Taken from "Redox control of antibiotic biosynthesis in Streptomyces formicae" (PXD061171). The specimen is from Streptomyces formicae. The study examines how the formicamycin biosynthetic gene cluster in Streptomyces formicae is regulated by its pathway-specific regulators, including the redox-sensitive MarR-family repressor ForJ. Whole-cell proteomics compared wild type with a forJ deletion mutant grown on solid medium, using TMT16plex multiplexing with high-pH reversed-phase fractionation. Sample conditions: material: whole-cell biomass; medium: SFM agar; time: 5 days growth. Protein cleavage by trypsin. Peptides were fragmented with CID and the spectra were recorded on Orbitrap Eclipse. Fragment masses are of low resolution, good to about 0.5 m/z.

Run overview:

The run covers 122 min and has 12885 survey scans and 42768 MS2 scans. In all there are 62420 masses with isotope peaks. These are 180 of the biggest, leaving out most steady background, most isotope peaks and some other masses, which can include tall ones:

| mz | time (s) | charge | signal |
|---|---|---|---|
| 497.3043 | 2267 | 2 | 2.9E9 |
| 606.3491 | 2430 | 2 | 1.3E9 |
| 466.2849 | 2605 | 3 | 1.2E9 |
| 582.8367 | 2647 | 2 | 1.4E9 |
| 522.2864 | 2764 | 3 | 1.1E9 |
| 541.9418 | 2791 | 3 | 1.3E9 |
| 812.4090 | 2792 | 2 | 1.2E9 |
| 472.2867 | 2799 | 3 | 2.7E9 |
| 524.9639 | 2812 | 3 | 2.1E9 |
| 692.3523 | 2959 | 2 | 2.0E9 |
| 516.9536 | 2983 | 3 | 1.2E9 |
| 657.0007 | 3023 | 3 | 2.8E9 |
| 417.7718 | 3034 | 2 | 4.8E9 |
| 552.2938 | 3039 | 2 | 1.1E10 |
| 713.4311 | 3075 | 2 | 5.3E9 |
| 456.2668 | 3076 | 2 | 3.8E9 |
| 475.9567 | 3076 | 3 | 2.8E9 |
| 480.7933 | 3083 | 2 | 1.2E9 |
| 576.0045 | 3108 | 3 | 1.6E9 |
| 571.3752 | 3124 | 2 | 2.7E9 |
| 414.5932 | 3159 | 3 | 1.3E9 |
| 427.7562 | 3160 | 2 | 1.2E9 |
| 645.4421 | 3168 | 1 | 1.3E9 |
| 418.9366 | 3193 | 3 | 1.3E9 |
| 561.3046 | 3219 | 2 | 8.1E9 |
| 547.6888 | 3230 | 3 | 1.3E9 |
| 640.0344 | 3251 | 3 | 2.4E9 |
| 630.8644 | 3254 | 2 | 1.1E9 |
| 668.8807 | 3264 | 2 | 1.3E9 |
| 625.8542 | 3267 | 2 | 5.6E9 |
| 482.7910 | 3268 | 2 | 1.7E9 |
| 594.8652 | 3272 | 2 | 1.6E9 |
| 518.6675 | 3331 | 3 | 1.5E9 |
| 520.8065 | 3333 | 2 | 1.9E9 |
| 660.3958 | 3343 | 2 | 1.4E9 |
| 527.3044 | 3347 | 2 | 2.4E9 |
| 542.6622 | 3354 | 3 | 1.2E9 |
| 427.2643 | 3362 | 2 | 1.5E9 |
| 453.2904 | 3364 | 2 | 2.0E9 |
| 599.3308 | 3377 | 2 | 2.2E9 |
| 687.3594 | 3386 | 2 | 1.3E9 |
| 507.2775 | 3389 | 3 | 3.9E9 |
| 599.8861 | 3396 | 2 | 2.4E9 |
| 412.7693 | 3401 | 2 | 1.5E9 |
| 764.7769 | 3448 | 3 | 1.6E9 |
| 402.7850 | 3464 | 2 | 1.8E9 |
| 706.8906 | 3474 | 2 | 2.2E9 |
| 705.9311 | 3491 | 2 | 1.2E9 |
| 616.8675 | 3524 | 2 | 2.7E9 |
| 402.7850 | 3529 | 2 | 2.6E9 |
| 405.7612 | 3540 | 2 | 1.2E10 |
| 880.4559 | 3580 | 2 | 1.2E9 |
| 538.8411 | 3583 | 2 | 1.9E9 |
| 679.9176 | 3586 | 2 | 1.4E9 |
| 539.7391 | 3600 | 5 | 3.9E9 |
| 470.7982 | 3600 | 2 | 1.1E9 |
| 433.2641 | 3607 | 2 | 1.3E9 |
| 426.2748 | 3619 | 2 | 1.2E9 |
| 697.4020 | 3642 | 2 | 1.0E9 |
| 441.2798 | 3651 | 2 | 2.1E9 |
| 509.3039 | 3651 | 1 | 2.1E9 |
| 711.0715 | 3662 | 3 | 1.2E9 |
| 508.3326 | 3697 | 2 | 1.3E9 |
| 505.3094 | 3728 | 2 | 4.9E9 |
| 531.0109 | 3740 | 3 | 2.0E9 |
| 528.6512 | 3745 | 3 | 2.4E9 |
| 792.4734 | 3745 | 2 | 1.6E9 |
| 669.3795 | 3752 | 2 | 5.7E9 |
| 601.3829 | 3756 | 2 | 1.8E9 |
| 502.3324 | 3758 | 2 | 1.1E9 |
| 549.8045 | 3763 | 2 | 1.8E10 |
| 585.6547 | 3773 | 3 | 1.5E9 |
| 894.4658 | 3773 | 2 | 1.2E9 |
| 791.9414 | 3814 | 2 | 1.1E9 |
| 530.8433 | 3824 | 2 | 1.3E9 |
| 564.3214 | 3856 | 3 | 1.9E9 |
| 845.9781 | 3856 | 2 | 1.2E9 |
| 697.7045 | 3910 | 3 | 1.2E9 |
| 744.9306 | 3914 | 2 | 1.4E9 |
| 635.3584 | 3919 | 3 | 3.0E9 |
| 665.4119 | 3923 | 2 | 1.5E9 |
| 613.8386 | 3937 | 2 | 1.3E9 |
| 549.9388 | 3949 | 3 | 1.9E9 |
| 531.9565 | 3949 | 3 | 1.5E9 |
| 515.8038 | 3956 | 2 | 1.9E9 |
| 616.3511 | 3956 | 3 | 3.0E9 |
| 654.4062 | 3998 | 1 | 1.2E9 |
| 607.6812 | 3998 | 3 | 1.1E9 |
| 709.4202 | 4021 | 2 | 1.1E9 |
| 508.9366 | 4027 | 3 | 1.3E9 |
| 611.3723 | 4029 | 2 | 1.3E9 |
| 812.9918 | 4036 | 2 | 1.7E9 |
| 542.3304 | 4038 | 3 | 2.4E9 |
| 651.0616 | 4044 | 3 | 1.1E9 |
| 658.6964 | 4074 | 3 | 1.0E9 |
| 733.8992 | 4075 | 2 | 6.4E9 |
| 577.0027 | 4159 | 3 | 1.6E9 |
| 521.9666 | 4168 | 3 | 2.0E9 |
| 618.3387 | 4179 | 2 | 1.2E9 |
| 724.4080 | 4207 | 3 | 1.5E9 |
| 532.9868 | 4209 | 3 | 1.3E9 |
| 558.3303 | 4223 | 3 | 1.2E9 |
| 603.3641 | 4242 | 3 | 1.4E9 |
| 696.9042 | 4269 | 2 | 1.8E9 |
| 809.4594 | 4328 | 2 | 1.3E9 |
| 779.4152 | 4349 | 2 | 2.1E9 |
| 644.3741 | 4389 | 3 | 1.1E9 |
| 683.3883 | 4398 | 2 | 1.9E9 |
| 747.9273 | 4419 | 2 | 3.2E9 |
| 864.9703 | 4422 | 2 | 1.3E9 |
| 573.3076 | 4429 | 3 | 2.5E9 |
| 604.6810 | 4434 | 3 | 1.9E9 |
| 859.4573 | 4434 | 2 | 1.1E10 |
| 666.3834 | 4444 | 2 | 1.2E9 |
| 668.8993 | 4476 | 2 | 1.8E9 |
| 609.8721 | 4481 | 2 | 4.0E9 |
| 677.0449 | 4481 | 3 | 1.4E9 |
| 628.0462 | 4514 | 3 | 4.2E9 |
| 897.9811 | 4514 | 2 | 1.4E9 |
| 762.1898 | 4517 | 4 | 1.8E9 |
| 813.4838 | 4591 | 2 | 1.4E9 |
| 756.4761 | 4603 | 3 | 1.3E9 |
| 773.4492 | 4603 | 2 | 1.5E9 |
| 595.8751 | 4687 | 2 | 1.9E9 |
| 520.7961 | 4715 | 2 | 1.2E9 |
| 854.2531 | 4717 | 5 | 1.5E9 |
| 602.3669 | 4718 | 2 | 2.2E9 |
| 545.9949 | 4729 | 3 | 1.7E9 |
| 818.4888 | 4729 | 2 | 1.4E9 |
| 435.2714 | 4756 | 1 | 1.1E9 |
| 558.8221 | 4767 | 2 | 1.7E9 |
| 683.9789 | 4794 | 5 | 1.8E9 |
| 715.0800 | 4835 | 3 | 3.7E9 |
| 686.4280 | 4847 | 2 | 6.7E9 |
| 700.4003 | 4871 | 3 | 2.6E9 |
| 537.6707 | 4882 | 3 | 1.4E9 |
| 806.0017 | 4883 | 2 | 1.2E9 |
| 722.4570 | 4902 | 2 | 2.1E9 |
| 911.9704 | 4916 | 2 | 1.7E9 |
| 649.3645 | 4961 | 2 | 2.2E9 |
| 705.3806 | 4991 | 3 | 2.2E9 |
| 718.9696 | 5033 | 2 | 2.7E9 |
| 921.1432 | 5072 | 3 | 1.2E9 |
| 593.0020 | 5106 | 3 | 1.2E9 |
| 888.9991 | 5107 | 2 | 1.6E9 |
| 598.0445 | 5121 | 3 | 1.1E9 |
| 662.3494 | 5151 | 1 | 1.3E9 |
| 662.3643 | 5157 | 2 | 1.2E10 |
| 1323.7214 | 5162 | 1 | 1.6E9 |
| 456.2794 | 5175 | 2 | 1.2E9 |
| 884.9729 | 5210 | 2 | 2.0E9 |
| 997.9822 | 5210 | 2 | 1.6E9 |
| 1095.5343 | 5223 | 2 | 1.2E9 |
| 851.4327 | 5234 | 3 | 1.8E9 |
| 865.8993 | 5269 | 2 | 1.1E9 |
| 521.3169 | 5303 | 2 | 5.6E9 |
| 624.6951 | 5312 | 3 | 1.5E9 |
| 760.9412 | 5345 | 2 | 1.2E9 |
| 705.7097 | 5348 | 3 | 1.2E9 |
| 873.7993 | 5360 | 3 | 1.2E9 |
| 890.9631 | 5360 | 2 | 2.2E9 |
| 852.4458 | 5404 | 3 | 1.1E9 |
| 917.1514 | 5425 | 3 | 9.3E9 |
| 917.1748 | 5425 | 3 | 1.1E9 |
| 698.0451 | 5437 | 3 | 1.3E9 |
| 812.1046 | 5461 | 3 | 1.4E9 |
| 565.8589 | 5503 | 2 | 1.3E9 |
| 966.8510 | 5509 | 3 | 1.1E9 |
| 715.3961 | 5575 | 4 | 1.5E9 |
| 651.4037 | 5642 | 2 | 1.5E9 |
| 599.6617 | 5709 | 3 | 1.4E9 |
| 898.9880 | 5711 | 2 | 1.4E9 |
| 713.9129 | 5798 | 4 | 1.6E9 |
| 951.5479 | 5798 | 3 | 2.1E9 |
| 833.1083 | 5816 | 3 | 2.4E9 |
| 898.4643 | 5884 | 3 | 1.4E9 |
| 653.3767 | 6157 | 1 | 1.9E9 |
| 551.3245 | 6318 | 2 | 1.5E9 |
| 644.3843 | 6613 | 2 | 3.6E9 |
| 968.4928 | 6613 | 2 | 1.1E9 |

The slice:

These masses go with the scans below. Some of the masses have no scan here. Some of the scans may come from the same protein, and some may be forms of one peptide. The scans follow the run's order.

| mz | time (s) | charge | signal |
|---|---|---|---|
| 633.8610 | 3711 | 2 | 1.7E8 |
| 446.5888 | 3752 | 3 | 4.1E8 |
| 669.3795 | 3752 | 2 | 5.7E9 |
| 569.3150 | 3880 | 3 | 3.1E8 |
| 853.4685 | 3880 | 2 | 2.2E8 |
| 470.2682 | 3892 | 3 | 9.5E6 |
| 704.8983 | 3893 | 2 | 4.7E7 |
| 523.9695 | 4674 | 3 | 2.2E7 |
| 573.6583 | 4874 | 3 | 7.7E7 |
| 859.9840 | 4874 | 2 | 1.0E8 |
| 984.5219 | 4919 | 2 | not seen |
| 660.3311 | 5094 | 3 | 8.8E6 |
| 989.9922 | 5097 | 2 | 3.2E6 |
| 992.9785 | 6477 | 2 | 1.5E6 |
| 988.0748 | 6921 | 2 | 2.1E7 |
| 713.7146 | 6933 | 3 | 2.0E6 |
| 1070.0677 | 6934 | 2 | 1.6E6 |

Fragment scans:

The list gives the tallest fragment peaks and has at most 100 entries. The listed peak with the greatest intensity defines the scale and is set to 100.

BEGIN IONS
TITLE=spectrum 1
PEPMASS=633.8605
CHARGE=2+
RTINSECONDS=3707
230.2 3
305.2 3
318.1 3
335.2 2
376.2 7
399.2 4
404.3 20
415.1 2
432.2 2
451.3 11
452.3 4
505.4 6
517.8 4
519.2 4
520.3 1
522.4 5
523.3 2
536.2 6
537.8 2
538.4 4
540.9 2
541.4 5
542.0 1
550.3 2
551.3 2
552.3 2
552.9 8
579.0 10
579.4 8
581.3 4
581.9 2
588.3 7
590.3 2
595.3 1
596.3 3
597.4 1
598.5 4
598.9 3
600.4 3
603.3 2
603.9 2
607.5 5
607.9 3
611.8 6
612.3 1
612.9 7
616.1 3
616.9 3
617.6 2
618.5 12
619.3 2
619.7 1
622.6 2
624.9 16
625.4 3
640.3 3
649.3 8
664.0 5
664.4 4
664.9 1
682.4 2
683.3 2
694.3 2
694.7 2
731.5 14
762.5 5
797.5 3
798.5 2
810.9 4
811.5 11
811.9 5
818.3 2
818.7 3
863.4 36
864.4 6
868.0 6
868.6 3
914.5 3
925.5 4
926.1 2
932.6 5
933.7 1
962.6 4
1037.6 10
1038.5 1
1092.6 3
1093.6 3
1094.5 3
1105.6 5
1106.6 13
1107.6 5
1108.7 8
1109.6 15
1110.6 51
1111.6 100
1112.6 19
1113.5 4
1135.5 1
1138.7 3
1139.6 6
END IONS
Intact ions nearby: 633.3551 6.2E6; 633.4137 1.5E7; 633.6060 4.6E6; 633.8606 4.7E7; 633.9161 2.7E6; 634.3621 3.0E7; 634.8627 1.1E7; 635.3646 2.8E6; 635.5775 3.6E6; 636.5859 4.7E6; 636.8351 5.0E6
Top hit: (tmtpro)-VTILSNC(cam)R (confidence 99%)
Matched peaks:
mz,ion
318.1,y2-NH3
335.2,y2
376.2,a1
404.3,b1
505.4,b2
519.2,y4-NH3
520.3,y4-NH3 isotope
536.2,y4
600.4,b3-H2O
618.5,b3
619.3,b3 isotope
624.9,parent-H2O²⁺
649.3,y5
731.5,b4
762.5,y6
818.7,b5
863.4,y7
864.4,y7 isotope
914.5,b6-H2O
932.6,b6
933.7,b6 isotope
1092.6,b7

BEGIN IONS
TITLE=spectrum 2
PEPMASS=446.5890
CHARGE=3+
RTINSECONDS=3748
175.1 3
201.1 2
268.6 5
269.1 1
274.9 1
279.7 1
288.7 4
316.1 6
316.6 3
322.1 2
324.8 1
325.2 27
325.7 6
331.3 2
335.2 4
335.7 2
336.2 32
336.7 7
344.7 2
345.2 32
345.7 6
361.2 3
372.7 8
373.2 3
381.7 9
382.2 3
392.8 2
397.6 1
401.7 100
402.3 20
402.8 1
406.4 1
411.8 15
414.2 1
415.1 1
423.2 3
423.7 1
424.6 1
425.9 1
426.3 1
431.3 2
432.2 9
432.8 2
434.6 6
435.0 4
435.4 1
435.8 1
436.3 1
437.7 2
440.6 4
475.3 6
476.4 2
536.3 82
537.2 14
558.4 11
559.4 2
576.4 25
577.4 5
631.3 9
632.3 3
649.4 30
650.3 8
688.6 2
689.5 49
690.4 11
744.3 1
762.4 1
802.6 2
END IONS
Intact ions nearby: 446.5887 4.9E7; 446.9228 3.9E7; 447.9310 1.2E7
Against scan 1, the neutral mass is about 71.04 Da heavier. Shared peaks include scan 1's y2, y4 and y5. Shifted by that mass: that scan's b1 to 475.3 (b2 here), b2 to 576.4 (b3 here), b3 to 689.5 (b4 here), b4 to 802.6 (b5 here).
Top hit: (tmtpro)-AVTILSNC(cam)R (confidence 99%)
Matched peaks:
mz,ion
175.1,y1
268.6,y4²⁺
325.2,y5²⁺
335.2,y2
336.2,b4-H2O²⁺
345.2,b4²⁺
372.7,y6-H2O²⁺
381.7,y6²⁺
401.7,b5²⁺
432.2,y7²⁺ or y3-NH3
475.3,b2
476.4,b2 isotope
536.3,y4
537.2,y4 isotope
558.4,b3-H2O
559.4,b3-H2O isotope
576.4,b3
577.4,b3 isotope
631.3,y5-H2O
649.4,y5
650.3,y5 isotope
689.5,b4
690.4,b4 isotope
802.6,b5

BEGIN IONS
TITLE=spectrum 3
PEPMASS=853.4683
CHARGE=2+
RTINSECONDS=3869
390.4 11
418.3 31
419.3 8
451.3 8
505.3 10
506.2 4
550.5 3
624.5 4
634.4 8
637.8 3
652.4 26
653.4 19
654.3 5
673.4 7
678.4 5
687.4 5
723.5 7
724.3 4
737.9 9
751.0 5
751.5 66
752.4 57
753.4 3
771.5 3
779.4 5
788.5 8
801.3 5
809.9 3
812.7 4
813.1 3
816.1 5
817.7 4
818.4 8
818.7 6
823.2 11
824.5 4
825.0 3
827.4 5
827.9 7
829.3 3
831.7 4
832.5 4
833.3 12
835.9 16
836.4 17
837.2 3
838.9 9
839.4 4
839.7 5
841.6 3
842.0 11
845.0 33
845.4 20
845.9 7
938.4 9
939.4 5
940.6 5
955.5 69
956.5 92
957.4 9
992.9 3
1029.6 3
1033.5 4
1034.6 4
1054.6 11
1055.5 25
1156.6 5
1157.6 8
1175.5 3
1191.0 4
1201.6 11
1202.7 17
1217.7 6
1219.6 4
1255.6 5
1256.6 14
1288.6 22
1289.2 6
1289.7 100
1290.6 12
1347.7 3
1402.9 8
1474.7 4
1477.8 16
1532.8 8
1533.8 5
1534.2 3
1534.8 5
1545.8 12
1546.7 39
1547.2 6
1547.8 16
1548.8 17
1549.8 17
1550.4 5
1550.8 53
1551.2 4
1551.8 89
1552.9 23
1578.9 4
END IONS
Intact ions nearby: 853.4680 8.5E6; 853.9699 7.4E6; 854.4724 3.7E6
Top hit: (tmtpro)-ISFVPANGQQGQR (confidence 50%)
Matched peaks:
mz,ion
390.4,a1
418.3,b1
419.3,b1 isotope
505.3,b2
506.2,b2 isotope
624.5,a3
634.4,b3-H2O
652.4,b3
673.4,y6
723.5,a4
751.5,b4
845.4,parent-NH3²⁺
938.4,y9-NH3
939.4,y9-NH3 isotope
955.5,y9
1033.5,b7
1054.6,y10
1201.6,y11
1288.6,y12

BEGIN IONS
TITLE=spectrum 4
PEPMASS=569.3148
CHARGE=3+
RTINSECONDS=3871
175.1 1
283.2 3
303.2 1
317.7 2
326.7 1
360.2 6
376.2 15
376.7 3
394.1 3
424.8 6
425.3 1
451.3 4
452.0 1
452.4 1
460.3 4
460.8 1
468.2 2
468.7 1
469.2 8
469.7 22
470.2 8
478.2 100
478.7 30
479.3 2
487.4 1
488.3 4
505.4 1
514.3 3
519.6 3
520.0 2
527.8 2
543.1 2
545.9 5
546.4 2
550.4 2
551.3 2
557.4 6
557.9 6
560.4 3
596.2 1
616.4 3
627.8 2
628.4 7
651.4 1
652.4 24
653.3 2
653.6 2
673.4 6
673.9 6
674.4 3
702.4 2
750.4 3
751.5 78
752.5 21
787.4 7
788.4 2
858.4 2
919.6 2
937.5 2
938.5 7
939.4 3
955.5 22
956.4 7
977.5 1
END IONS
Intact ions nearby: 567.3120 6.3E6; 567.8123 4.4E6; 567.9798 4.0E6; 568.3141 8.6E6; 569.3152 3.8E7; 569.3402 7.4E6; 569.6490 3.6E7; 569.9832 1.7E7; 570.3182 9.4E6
Top hit: (tmtpro)-ISFVPANGQQGQR (confidence 99%)
Matched peaks:
mz,ion
360.2,y3
376.2,b4²⁺
394.1,y7²⁺
451.3,b6-H2O²⁺
460.3,b6²⁺
469.2,y9-H2O²⁺
469.7,y9-NH3²⁺
478.2,y9²⁺
488.3,y4
545.9,b8²⁺
616.4,y5
652.4,b3
653.3,b3 isotope
673.4,y6
673.9,b10²⁺
751.5,b4
752.5,b4 isotope
787.4,y7
788.4,y7 isotope
858.4,y8
919.6,b6
938.5,y9-NH3
939.4,y9-NH3 isotope
955.5,y9
956.4,y9 isotope

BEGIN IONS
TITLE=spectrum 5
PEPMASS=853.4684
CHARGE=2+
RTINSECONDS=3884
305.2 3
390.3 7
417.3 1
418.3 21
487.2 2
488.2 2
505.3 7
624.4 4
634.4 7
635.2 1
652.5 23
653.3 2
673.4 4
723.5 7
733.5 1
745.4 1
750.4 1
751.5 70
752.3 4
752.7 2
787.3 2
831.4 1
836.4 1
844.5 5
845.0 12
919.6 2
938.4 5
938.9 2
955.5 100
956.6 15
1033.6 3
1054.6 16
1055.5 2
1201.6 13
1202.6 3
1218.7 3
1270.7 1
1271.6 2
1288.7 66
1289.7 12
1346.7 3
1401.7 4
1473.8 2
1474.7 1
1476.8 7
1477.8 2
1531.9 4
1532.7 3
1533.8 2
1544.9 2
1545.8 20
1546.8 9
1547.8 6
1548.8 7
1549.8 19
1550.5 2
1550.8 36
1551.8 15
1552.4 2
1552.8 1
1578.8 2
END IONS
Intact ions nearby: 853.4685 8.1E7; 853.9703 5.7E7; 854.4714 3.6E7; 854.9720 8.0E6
The same neutral mass as scan 4, at another charge and at about the same time. Recurring here: that scan's b3, b4, b6, y4, y6 and y9.
Top hit: (tmtpro)-ISFVPANGQQGQR (confidence 99%)
Matched peaks:
mz,ion
390.3,a1
418.3,b1
488.2,y4
505.3,b2
624.4,a3
634.4,b3-H2O
635.2,b3-H2O isotope
652.5,b3
653.3,b3 isotope
673.4,y6
723.5,a4
733.5,b4-H2O
751.5,b4
752.3,b4 isotope
844.5,parent-H2O²⁺
919.6,b6
938.4,y9-NH3
955.5,y9
956.6,y9 isotope
1033.6,b7
1054.6,y10
1055.5,y10 isotope
1201.6,y11
1202.6,y11 isotope
1218.7,b9
1288.7,y12
1289.7,y12 isotope
1346.7,b10
1531.9,b12
1532.7,b12 isotope

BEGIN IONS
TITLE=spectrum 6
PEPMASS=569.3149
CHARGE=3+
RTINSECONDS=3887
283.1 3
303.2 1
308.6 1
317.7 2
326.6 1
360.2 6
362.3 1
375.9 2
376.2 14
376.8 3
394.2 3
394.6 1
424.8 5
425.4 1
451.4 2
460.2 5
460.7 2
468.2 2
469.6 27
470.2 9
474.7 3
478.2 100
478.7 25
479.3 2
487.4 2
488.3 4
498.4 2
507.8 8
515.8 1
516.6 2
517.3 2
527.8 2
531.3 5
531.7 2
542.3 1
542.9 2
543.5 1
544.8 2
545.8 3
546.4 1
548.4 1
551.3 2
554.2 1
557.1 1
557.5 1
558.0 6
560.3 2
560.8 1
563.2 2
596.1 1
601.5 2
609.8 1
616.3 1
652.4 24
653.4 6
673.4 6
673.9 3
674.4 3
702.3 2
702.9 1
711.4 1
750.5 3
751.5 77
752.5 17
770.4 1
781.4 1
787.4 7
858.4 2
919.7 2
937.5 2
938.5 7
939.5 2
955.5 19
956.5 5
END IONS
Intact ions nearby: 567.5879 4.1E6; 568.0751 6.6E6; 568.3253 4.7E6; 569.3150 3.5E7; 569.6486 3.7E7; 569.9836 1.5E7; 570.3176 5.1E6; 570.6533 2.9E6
Same precursor as scan 4 and at about the same time. The peaks in common include that scan's b10²⁺, y3, y4, y6, y7, y7²⁺, y9 and y9²⁺.
Top hit: (tmtpro)-ISFVPANGQQGQR (confidence 99%)
Matched peaks:
mz,ion
360.2,y3
376.2,b4²⁺
394.2,y7²⁺
451.4,b6-H2O²⁺
470.2,y4-H2O
478.2,y9²⁺
488.3,y4
527.8,y10²⁺
545.8,b8²⁺
652.4,b3
653.4,b3 isotope
673.4,y6
673.9,b10²⁺
751.5,b4
752.5,b4 isotope
787.4,y7
938.5,y9-NH3
939.5,y9-NH3 isotope
955.5,y9
956.5,y9 isotope

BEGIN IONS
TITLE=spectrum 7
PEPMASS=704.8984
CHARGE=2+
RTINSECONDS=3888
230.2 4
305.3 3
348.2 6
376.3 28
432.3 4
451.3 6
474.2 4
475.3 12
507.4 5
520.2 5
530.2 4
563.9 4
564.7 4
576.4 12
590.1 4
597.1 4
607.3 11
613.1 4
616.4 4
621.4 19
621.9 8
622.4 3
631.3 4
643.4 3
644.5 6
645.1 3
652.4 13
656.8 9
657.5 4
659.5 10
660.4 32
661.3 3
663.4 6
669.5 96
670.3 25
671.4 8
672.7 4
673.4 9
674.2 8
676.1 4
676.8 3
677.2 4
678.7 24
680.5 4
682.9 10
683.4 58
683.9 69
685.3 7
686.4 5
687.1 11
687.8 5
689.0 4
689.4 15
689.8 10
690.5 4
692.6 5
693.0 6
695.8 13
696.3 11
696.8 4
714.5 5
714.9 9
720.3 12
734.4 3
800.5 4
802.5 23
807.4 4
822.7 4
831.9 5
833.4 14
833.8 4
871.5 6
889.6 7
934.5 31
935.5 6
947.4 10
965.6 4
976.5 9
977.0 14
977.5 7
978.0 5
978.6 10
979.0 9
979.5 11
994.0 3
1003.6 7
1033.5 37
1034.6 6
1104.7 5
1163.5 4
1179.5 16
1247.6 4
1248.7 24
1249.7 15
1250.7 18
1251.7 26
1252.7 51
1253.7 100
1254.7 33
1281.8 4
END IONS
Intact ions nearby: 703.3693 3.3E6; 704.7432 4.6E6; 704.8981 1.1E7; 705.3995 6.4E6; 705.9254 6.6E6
Compared with scan 2, the neutral mass is about 71.04 Da heavier. Shared peaks include scan 2's b2, b3, b4 and b5. Shifted by that mass: scan 2's y4 to 607.3 (y5 here), y5 to 720.3 (y6 here).
Top hit: (tmtpro)-AVTILSNC(cam)RA (confidence 99%)
Matched peaks:
mz,ion
348.2,a1
376.3,b1
475.3,b2
520.2,y4
576.4,b3
607.3,y5
660.4,b9²⁺
689.4,b4
695.8,parent-H2O²⁺
720.3,y6
802.5,b5
833.4,y7
871.5,b6-H2O
889.6,b6
934.5,y8
935.5,y8 isotope
1003.6,b7
1033.5,y9
1034.6,y9 isotope

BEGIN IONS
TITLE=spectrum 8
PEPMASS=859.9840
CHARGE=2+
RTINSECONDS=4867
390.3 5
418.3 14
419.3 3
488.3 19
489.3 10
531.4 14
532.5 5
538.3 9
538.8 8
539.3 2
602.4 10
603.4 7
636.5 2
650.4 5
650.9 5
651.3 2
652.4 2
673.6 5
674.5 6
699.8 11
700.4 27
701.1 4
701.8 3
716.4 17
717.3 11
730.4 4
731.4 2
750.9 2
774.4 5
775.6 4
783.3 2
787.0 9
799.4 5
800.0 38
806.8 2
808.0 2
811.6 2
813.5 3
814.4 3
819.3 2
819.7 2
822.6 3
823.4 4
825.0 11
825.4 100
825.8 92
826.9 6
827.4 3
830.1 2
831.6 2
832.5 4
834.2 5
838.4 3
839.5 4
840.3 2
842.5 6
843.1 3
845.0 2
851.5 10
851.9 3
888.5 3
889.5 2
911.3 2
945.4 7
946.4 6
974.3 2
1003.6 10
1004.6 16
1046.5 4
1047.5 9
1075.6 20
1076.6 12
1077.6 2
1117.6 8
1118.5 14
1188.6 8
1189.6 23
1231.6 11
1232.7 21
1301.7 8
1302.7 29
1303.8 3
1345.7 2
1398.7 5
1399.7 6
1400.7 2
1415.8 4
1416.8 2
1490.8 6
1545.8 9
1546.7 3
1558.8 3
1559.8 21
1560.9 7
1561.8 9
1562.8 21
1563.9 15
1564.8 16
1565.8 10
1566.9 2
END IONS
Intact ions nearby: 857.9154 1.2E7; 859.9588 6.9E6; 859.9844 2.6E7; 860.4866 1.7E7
Top hit: (tmtpro)-LLAATGGDLDLAER (confidence 99%)
Matched peaks:
mz,ion
390.3,a1
418.3,b1
419.3,b1 isotope
488.3,y4
531.4,b2
532.5,b2 isotope
602.4,b3
673.6,b4
716.4,y6
774.4,b5
813.5,b6-H2O
814.4,y7-NH3
831.6,b6
888.5,b7
945.4,y9
1003.6,b8
1046.5,y10
1117.6,y11
1188.6,y12
1231.6,b10
1301.7,y13
1415.8,b12
1416.8,b12 isotope

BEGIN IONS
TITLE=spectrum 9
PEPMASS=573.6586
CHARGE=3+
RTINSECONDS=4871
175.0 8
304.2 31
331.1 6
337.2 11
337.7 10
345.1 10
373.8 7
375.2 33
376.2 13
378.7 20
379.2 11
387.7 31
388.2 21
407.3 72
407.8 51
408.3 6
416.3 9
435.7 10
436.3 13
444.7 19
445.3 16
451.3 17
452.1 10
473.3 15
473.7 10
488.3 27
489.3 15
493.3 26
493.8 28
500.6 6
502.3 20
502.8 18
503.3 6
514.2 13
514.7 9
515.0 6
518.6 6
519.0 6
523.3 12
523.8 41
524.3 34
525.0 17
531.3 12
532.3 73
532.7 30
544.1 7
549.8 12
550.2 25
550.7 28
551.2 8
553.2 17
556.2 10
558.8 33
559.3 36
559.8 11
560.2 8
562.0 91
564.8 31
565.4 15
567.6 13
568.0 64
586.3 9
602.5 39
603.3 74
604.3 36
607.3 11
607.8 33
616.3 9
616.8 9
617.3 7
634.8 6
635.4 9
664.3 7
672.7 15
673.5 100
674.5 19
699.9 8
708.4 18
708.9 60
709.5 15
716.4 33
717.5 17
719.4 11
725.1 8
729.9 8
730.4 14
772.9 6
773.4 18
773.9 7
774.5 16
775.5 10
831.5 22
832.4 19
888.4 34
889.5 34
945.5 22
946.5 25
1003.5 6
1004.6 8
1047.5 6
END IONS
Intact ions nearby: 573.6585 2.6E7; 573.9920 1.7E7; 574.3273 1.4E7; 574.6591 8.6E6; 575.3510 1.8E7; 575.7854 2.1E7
The same neutral mass as scan 8, at another charge and at about the same time. Recurring here: that scan's b2, b3, b8, y4, y6 and y9.
Top hit: (tmtpro)-LLAATGGDLDLAER (confidence 99%)
Matched peaks:
mz,ion
175.0,y1
304.2,y2
375.2,y3
416.3,y7²⁺ or b6²⁺
444.7,y8²⁺ or b7²⁺
473.3,y9²⁺
488.3,y4
493.3,b8-H2O²⁺
502.3,b8²⁺
523.8,y10²⁺
531.3,b2
558.8,b9²⁺
568.0,parent-H2O³⁺
602.5,b3
603.3,y5
604.3,y5 isotope
616.8,b10²⁺
708.9,b12²⁺
716.4,y6
717.5,y6 isotope
773.4,b13²⁺
831.5,y7 or b6
888.4,y8
945.5,y9
1003.5,b8

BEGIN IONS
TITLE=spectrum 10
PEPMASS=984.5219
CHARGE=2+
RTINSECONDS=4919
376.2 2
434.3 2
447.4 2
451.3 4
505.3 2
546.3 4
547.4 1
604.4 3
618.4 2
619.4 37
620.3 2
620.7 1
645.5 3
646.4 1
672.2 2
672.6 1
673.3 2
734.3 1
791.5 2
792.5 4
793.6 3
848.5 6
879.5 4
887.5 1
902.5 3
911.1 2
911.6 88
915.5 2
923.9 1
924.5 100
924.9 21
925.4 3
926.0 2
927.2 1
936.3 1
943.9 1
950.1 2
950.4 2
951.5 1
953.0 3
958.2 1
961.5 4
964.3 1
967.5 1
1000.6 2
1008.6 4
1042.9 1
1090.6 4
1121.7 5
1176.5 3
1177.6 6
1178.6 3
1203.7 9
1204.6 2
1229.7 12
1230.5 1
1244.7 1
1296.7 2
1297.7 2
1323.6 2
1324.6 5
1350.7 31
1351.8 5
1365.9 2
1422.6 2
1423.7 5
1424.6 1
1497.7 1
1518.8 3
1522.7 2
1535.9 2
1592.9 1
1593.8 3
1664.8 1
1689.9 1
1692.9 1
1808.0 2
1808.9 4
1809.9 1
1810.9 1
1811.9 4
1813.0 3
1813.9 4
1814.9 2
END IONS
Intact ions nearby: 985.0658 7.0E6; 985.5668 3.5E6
Top hit: (tmtpro)-AAVVFPEYDLSPEAR (confidence 90%)
Matched peaks:
mz,ion
376.2,b1
447.4,b2
546.3,b3
547.4,b3 isotope
645.5,b4
646.4,b4 isotope
792.5,b5
1176.5,y10
1323.6,y11
1422.6,y12
1593.8,b12

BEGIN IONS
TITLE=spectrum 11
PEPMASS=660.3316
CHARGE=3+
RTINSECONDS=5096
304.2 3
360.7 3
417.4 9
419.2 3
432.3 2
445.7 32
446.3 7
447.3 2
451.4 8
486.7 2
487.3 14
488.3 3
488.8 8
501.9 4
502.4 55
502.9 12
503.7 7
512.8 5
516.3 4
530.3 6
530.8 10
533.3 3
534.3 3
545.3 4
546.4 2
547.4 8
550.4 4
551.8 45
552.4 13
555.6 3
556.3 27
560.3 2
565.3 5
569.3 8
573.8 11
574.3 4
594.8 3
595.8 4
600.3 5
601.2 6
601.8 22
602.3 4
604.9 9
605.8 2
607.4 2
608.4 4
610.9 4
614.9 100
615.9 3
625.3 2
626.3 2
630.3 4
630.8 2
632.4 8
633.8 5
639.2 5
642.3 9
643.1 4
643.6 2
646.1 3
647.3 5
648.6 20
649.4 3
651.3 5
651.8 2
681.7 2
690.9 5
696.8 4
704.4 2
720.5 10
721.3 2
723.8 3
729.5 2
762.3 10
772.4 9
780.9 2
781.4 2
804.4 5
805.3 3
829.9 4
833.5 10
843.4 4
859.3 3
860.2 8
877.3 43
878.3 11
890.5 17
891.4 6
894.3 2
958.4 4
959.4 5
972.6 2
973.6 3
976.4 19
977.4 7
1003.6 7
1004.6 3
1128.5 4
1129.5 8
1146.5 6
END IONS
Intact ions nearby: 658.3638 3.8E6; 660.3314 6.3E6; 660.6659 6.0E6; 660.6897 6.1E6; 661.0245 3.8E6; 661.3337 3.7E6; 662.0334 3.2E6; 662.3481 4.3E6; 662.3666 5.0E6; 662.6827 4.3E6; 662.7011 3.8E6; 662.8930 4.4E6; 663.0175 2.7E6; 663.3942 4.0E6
Top hit: (tmtpro)-ASAWLGLVDDNNDER (confidence 99%)
Matched peaks:
mz,ion
304.2,y2
417.4,b5²⁺
419.2,y3
445.7,b6²⁺
488.8,y8²⁺
502.4,b7²⁺
533.3,y4
534.3,b3
551.8,b8²⁺
573.8,y10²⁺
647.3,y5
720.5,b4
721.3,b4 isotope
762.3,y6
833.5,b5
877.3,y7
878.3,y7 isotope
890.5,b6
891.4,b6 isotope
976.4,y8
977.4,y8 isotope
1003.6,b7
1004.6,b7 isotope
1129.5,y10-NH3
1146.5,y10

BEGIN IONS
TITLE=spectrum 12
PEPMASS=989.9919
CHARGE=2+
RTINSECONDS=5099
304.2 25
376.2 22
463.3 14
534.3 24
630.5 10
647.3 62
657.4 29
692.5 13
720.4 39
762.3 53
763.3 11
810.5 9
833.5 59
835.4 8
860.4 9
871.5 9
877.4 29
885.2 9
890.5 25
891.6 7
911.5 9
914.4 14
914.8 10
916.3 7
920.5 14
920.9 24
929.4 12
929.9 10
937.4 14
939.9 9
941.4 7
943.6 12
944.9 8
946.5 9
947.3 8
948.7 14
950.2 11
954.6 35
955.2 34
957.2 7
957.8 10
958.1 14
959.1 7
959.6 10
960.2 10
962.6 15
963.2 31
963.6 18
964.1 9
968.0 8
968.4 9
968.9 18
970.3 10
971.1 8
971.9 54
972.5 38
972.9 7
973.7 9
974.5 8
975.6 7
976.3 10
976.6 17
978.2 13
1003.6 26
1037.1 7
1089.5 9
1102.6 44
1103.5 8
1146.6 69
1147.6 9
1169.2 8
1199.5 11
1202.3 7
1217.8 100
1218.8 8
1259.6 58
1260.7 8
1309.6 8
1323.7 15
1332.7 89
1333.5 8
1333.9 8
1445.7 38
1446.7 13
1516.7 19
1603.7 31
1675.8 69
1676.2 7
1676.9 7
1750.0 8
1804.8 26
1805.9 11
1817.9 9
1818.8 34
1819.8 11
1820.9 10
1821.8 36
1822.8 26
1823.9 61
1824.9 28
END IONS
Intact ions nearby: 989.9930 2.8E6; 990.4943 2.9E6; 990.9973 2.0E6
Same neutral mass as scan 11, in a different charge state and at about the same time. The peaks in common include scan 11's b6, b7, y2, y5, y6, y7, y8 and y10.
Top hit: (tmtpro)-ASAWLGLVDDNNDER (confidence 99%)
Matched peaks:
mz,ion
304.2,y2
376.2,b1
463.3,b2
534.3,b3
630.5,y11²⁺
647.3,y5
692.5,a4
720.4,b4
762.3,y6
763.3,y6 isotope
833.5,b5
877.4,y7
890.5,b6
891.6,b6 isotope
976.3,y8
1003.6,b7
1089.5,y9
1102.6,b8
1103.5,b8 isotope
1146.6,y10
1147.6,y10 isotope
1217.8,b9
1218.8,b9 isotope
1259.6,y11
1260.7,y11 isotope
1332.7,b10
1445.7,y12
1516.7,y13
1603.7,y14
1675.8,b13
1804.8,b14
1805.9,b14 isotope

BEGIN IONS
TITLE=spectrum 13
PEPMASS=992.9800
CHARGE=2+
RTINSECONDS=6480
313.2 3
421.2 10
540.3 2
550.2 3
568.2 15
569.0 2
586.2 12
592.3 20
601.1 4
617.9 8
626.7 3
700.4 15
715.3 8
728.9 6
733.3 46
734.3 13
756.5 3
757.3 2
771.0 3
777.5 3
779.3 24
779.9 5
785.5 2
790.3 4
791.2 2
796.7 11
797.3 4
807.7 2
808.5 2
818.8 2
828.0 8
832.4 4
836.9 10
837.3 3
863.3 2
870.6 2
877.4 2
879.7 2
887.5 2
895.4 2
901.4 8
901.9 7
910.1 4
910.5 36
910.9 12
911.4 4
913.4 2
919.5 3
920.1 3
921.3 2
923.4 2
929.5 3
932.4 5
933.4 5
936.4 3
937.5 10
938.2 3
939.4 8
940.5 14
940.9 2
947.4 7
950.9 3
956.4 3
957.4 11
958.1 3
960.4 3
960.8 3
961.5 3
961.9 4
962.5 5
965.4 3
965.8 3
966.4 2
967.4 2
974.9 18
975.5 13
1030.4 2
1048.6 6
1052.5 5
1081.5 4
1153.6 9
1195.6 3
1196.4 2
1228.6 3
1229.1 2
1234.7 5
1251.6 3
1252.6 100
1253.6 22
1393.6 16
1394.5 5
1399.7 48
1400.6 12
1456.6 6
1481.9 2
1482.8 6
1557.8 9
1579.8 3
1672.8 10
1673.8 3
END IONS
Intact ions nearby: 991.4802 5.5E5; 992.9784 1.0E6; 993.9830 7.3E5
Top hit: (tmtpro)-TGEPTFDTVFGTDFF (confidence 99%)
Matched peaks:
mz,ion
313.2,y2
568.2,y5-H2O
586.2,y5
592.3,b3
715.3,y6-H2O
733.3,y6
734.3,y6 isotope
832.4,y7
919.5,b6-H2O
933.4,y8
937.5,b6
1030.4,y9-H2O
1048.6,y9
1052.5,b7
1153.6,b8
1195.6,y10
1196.4,y10 isotope
1234.7,b9-H2O
1252.6,b9
1253.6,b9 isotope
1393.6,y12
1394.5,y12 isotope
1399.7,b10
1400.6,b10 isotope
1456.6,b11
1557.8,b12
1579.8,y14
1672.8,b13
1673.8,b13 isotope

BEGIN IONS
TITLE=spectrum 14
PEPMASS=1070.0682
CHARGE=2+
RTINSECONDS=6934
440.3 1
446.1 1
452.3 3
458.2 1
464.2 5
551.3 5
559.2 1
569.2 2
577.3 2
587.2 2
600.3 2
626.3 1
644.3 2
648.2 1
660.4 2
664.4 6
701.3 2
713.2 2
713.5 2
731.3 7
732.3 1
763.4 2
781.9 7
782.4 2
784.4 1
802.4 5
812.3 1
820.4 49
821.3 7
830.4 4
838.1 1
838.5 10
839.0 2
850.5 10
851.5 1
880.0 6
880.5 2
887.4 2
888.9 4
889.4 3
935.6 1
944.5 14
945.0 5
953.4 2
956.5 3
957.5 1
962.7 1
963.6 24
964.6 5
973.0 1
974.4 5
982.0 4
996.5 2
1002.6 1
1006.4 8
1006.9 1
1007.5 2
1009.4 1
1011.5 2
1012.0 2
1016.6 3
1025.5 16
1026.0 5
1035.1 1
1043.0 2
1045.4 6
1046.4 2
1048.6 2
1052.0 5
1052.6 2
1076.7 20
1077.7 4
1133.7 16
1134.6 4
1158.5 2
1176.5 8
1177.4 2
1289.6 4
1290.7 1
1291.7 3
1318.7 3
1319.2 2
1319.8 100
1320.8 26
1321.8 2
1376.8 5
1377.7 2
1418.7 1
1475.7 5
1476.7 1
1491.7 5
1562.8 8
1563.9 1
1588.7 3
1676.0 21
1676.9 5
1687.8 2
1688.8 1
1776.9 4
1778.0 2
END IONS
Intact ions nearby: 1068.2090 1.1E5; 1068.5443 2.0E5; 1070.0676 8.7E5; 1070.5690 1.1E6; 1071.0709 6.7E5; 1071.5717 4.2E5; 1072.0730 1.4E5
Top hit: (tmtpro)-FVLGELLGWGDALTEGSA (confidence 99%)
Matched peaks:
mz,ion
452.3,b1
464.2,y5
551.3,b2
577.3,y6
664.4,b3
802.4,y9-H2O
820.4,y9
821.3,y9 isotope
850.5,b5
851.5,b5 isotope
963.6,b6
964.6,b6 isotope
1006.4,y10
1045.4,y11-H2O
1046.4,y11-H2O isotope
1048.6,a7
1076.7,b7
1077.7,b7 isotope
1133.7,b8
1134.6,b8 isotope
1176.5,y12
1177.4,y12 isotope
1289.6,y13
1290.7,y13 isotope
1319.8,b9
1320.8,b9 isotope
1376.8,b10
1377.7,b10 isotope
1475.7,y15
1476.7,y15 isotope
1491.7,b11
1562.8,b12
1563.9,b12 isotope
1588.7,y16
1676.0,b13
1676.9,b13 isotope
1687.8,y17
1688.8,y17 isotope
1776.9,b14
1778.0,b14 isotope

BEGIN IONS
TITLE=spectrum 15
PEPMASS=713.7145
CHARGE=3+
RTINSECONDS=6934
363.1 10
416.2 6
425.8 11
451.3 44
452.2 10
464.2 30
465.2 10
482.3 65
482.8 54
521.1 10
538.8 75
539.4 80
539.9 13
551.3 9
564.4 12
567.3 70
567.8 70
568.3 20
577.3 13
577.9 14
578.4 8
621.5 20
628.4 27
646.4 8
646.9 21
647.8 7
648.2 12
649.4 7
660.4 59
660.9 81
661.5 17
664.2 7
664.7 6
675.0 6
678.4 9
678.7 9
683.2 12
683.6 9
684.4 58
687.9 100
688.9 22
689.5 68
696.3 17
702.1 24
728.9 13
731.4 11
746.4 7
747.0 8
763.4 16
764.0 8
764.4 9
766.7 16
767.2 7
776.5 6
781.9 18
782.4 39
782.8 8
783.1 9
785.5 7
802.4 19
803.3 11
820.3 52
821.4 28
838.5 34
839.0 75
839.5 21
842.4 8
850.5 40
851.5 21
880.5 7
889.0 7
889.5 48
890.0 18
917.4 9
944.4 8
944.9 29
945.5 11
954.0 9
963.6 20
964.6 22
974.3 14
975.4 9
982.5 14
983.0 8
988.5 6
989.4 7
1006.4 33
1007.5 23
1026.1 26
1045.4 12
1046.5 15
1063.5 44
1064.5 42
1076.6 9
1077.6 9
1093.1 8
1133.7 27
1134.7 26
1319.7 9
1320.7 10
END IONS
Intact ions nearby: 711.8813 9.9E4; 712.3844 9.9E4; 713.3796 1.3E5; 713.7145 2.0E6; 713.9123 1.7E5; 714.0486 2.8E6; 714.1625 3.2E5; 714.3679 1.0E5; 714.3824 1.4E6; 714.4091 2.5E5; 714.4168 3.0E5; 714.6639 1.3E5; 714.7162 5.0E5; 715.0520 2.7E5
The same neutral mass as scan 14, at another charge and at about the same time. The peaks in common include scan 14's b6, b7, b8, b9, y5, y6, y9 and y10.
Top hit: (tmtpro)-FVLGELLGWGDALTEGSA (confidence 90%)
Matched peaks:
mz,ion
363.1,y4
464.2,y5
465.2,y5 isotope
551.3,b2
577.3,y6
646.4,b3-H2O
648.2,y7
660.9,b9²⁺
746.4,b11²⁺
763.4,y8
782.4,b12²⁺
820.3,y9
821.4,y9 isotope
839.0,b13²⁺
850.5,b5
851.5,b5 isotope
889.5,b14²⁺
954.0,b15²⁺
963.6,b6
982.5,b16²⁺
988.5,y10-H2O
1006.4,y10
1007.5,y10 isotope
1063.5,y11
1076.6,b7
1133.7,b8
1319.7,b9
1320.7,b9 isotope

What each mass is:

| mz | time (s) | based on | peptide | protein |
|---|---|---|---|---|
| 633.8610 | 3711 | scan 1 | (tmtpro)-VTILSNC(cam)R | O-methyltransferase, family 2 (A0A291QJB7) |
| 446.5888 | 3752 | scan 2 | (tmtpro)-AVTILSNC(cam)R | O-methyltransferase, family 2 (A0A291QJB7) |
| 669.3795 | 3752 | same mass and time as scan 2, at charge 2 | (tmtpro)-AVTILSNC(cam)R | O-methyltransferase, family 2 (A0A291QJB7) |
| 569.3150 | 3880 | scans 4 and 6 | (tmtpro)-ISFVPANGQQGQR | Uncharacterized protein (A0A291QIV9) |
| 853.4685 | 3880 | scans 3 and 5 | (tmtpro)-ISFVPANGQQGQR | Uncharacterized protein (A0A291QIV9) |
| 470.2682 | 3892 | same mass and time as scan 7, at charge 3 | (tmtpro)-AVTILSNC(cam)RA | O-methyltransferase, family 2 (A0A291QJB7) |
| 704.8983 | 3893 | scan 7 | (tmtpro)-AVTILSNC(cam)RA | O-methyltransferase, family 2 (A0A291QJB7) |
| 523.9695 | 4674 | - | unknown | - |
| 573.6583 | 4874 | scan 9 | (tmtpro)-LLAATGGDLDLAER | site-specific DNA-methyltransferase (adenine-specific) (A0A291QHY2) |
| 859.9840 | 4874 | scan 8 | (tmtpro)-LLAATGGDLDLAER | site-specific DNA-methyltransferase (adenine-specific) (A0A291QHY2) |
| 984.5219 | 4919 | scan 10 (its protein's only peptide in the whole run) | (tmtpro)-AAVVFPEYDLSPEAR | Alpha/beta hydrolase fold-3 domain-containing protein (A0A291Q0P0) (rests on one peptide) |
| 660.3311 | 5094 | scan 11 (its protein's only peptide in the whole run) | (tmtpro)-ASAWLGLVDDNNDER | sepF (rests on one peptide) |
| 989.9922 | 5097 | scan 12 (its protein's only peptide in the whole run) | (tmtpro)-ASAWLGLVDDNNDER | sepF (rests on one peptide) |
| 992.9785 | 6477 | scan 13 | (tmtpro)-TGEPTFDTVFGTDFF | O-methyltransferase, family 2 (A0A291QJB7) |
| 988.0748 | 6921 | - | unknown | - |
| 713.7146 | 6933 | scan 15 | (tmtpro)-FVLGELLGWGDALTEGSA | site-specific DNA-methyltransferase (adenine-specific) (A0A291QHY2) |
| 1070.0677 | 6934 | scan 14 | (tmtpro)-FVLGELLGWGDALTEGSA | site-specific DNA-methyltransferase (adenine-specific) (A0A291QHY2) |

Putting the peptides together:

- Scans 1, 2, 7 and 13: 4 peptides of O-methyltransferase, family 2 (KY5_6801, A0A291QJB7). These scans cover residues 122-136 and 256-265 of its 344 residues.
- Scans 8, 9, 14 and 15: 2 peptides of site-specific DNA-methyltransferase (adenine-specific) (KY5_6035, A0A291QHY2). These scans cover residues 86-103 and 549-562 of its 1407 residues.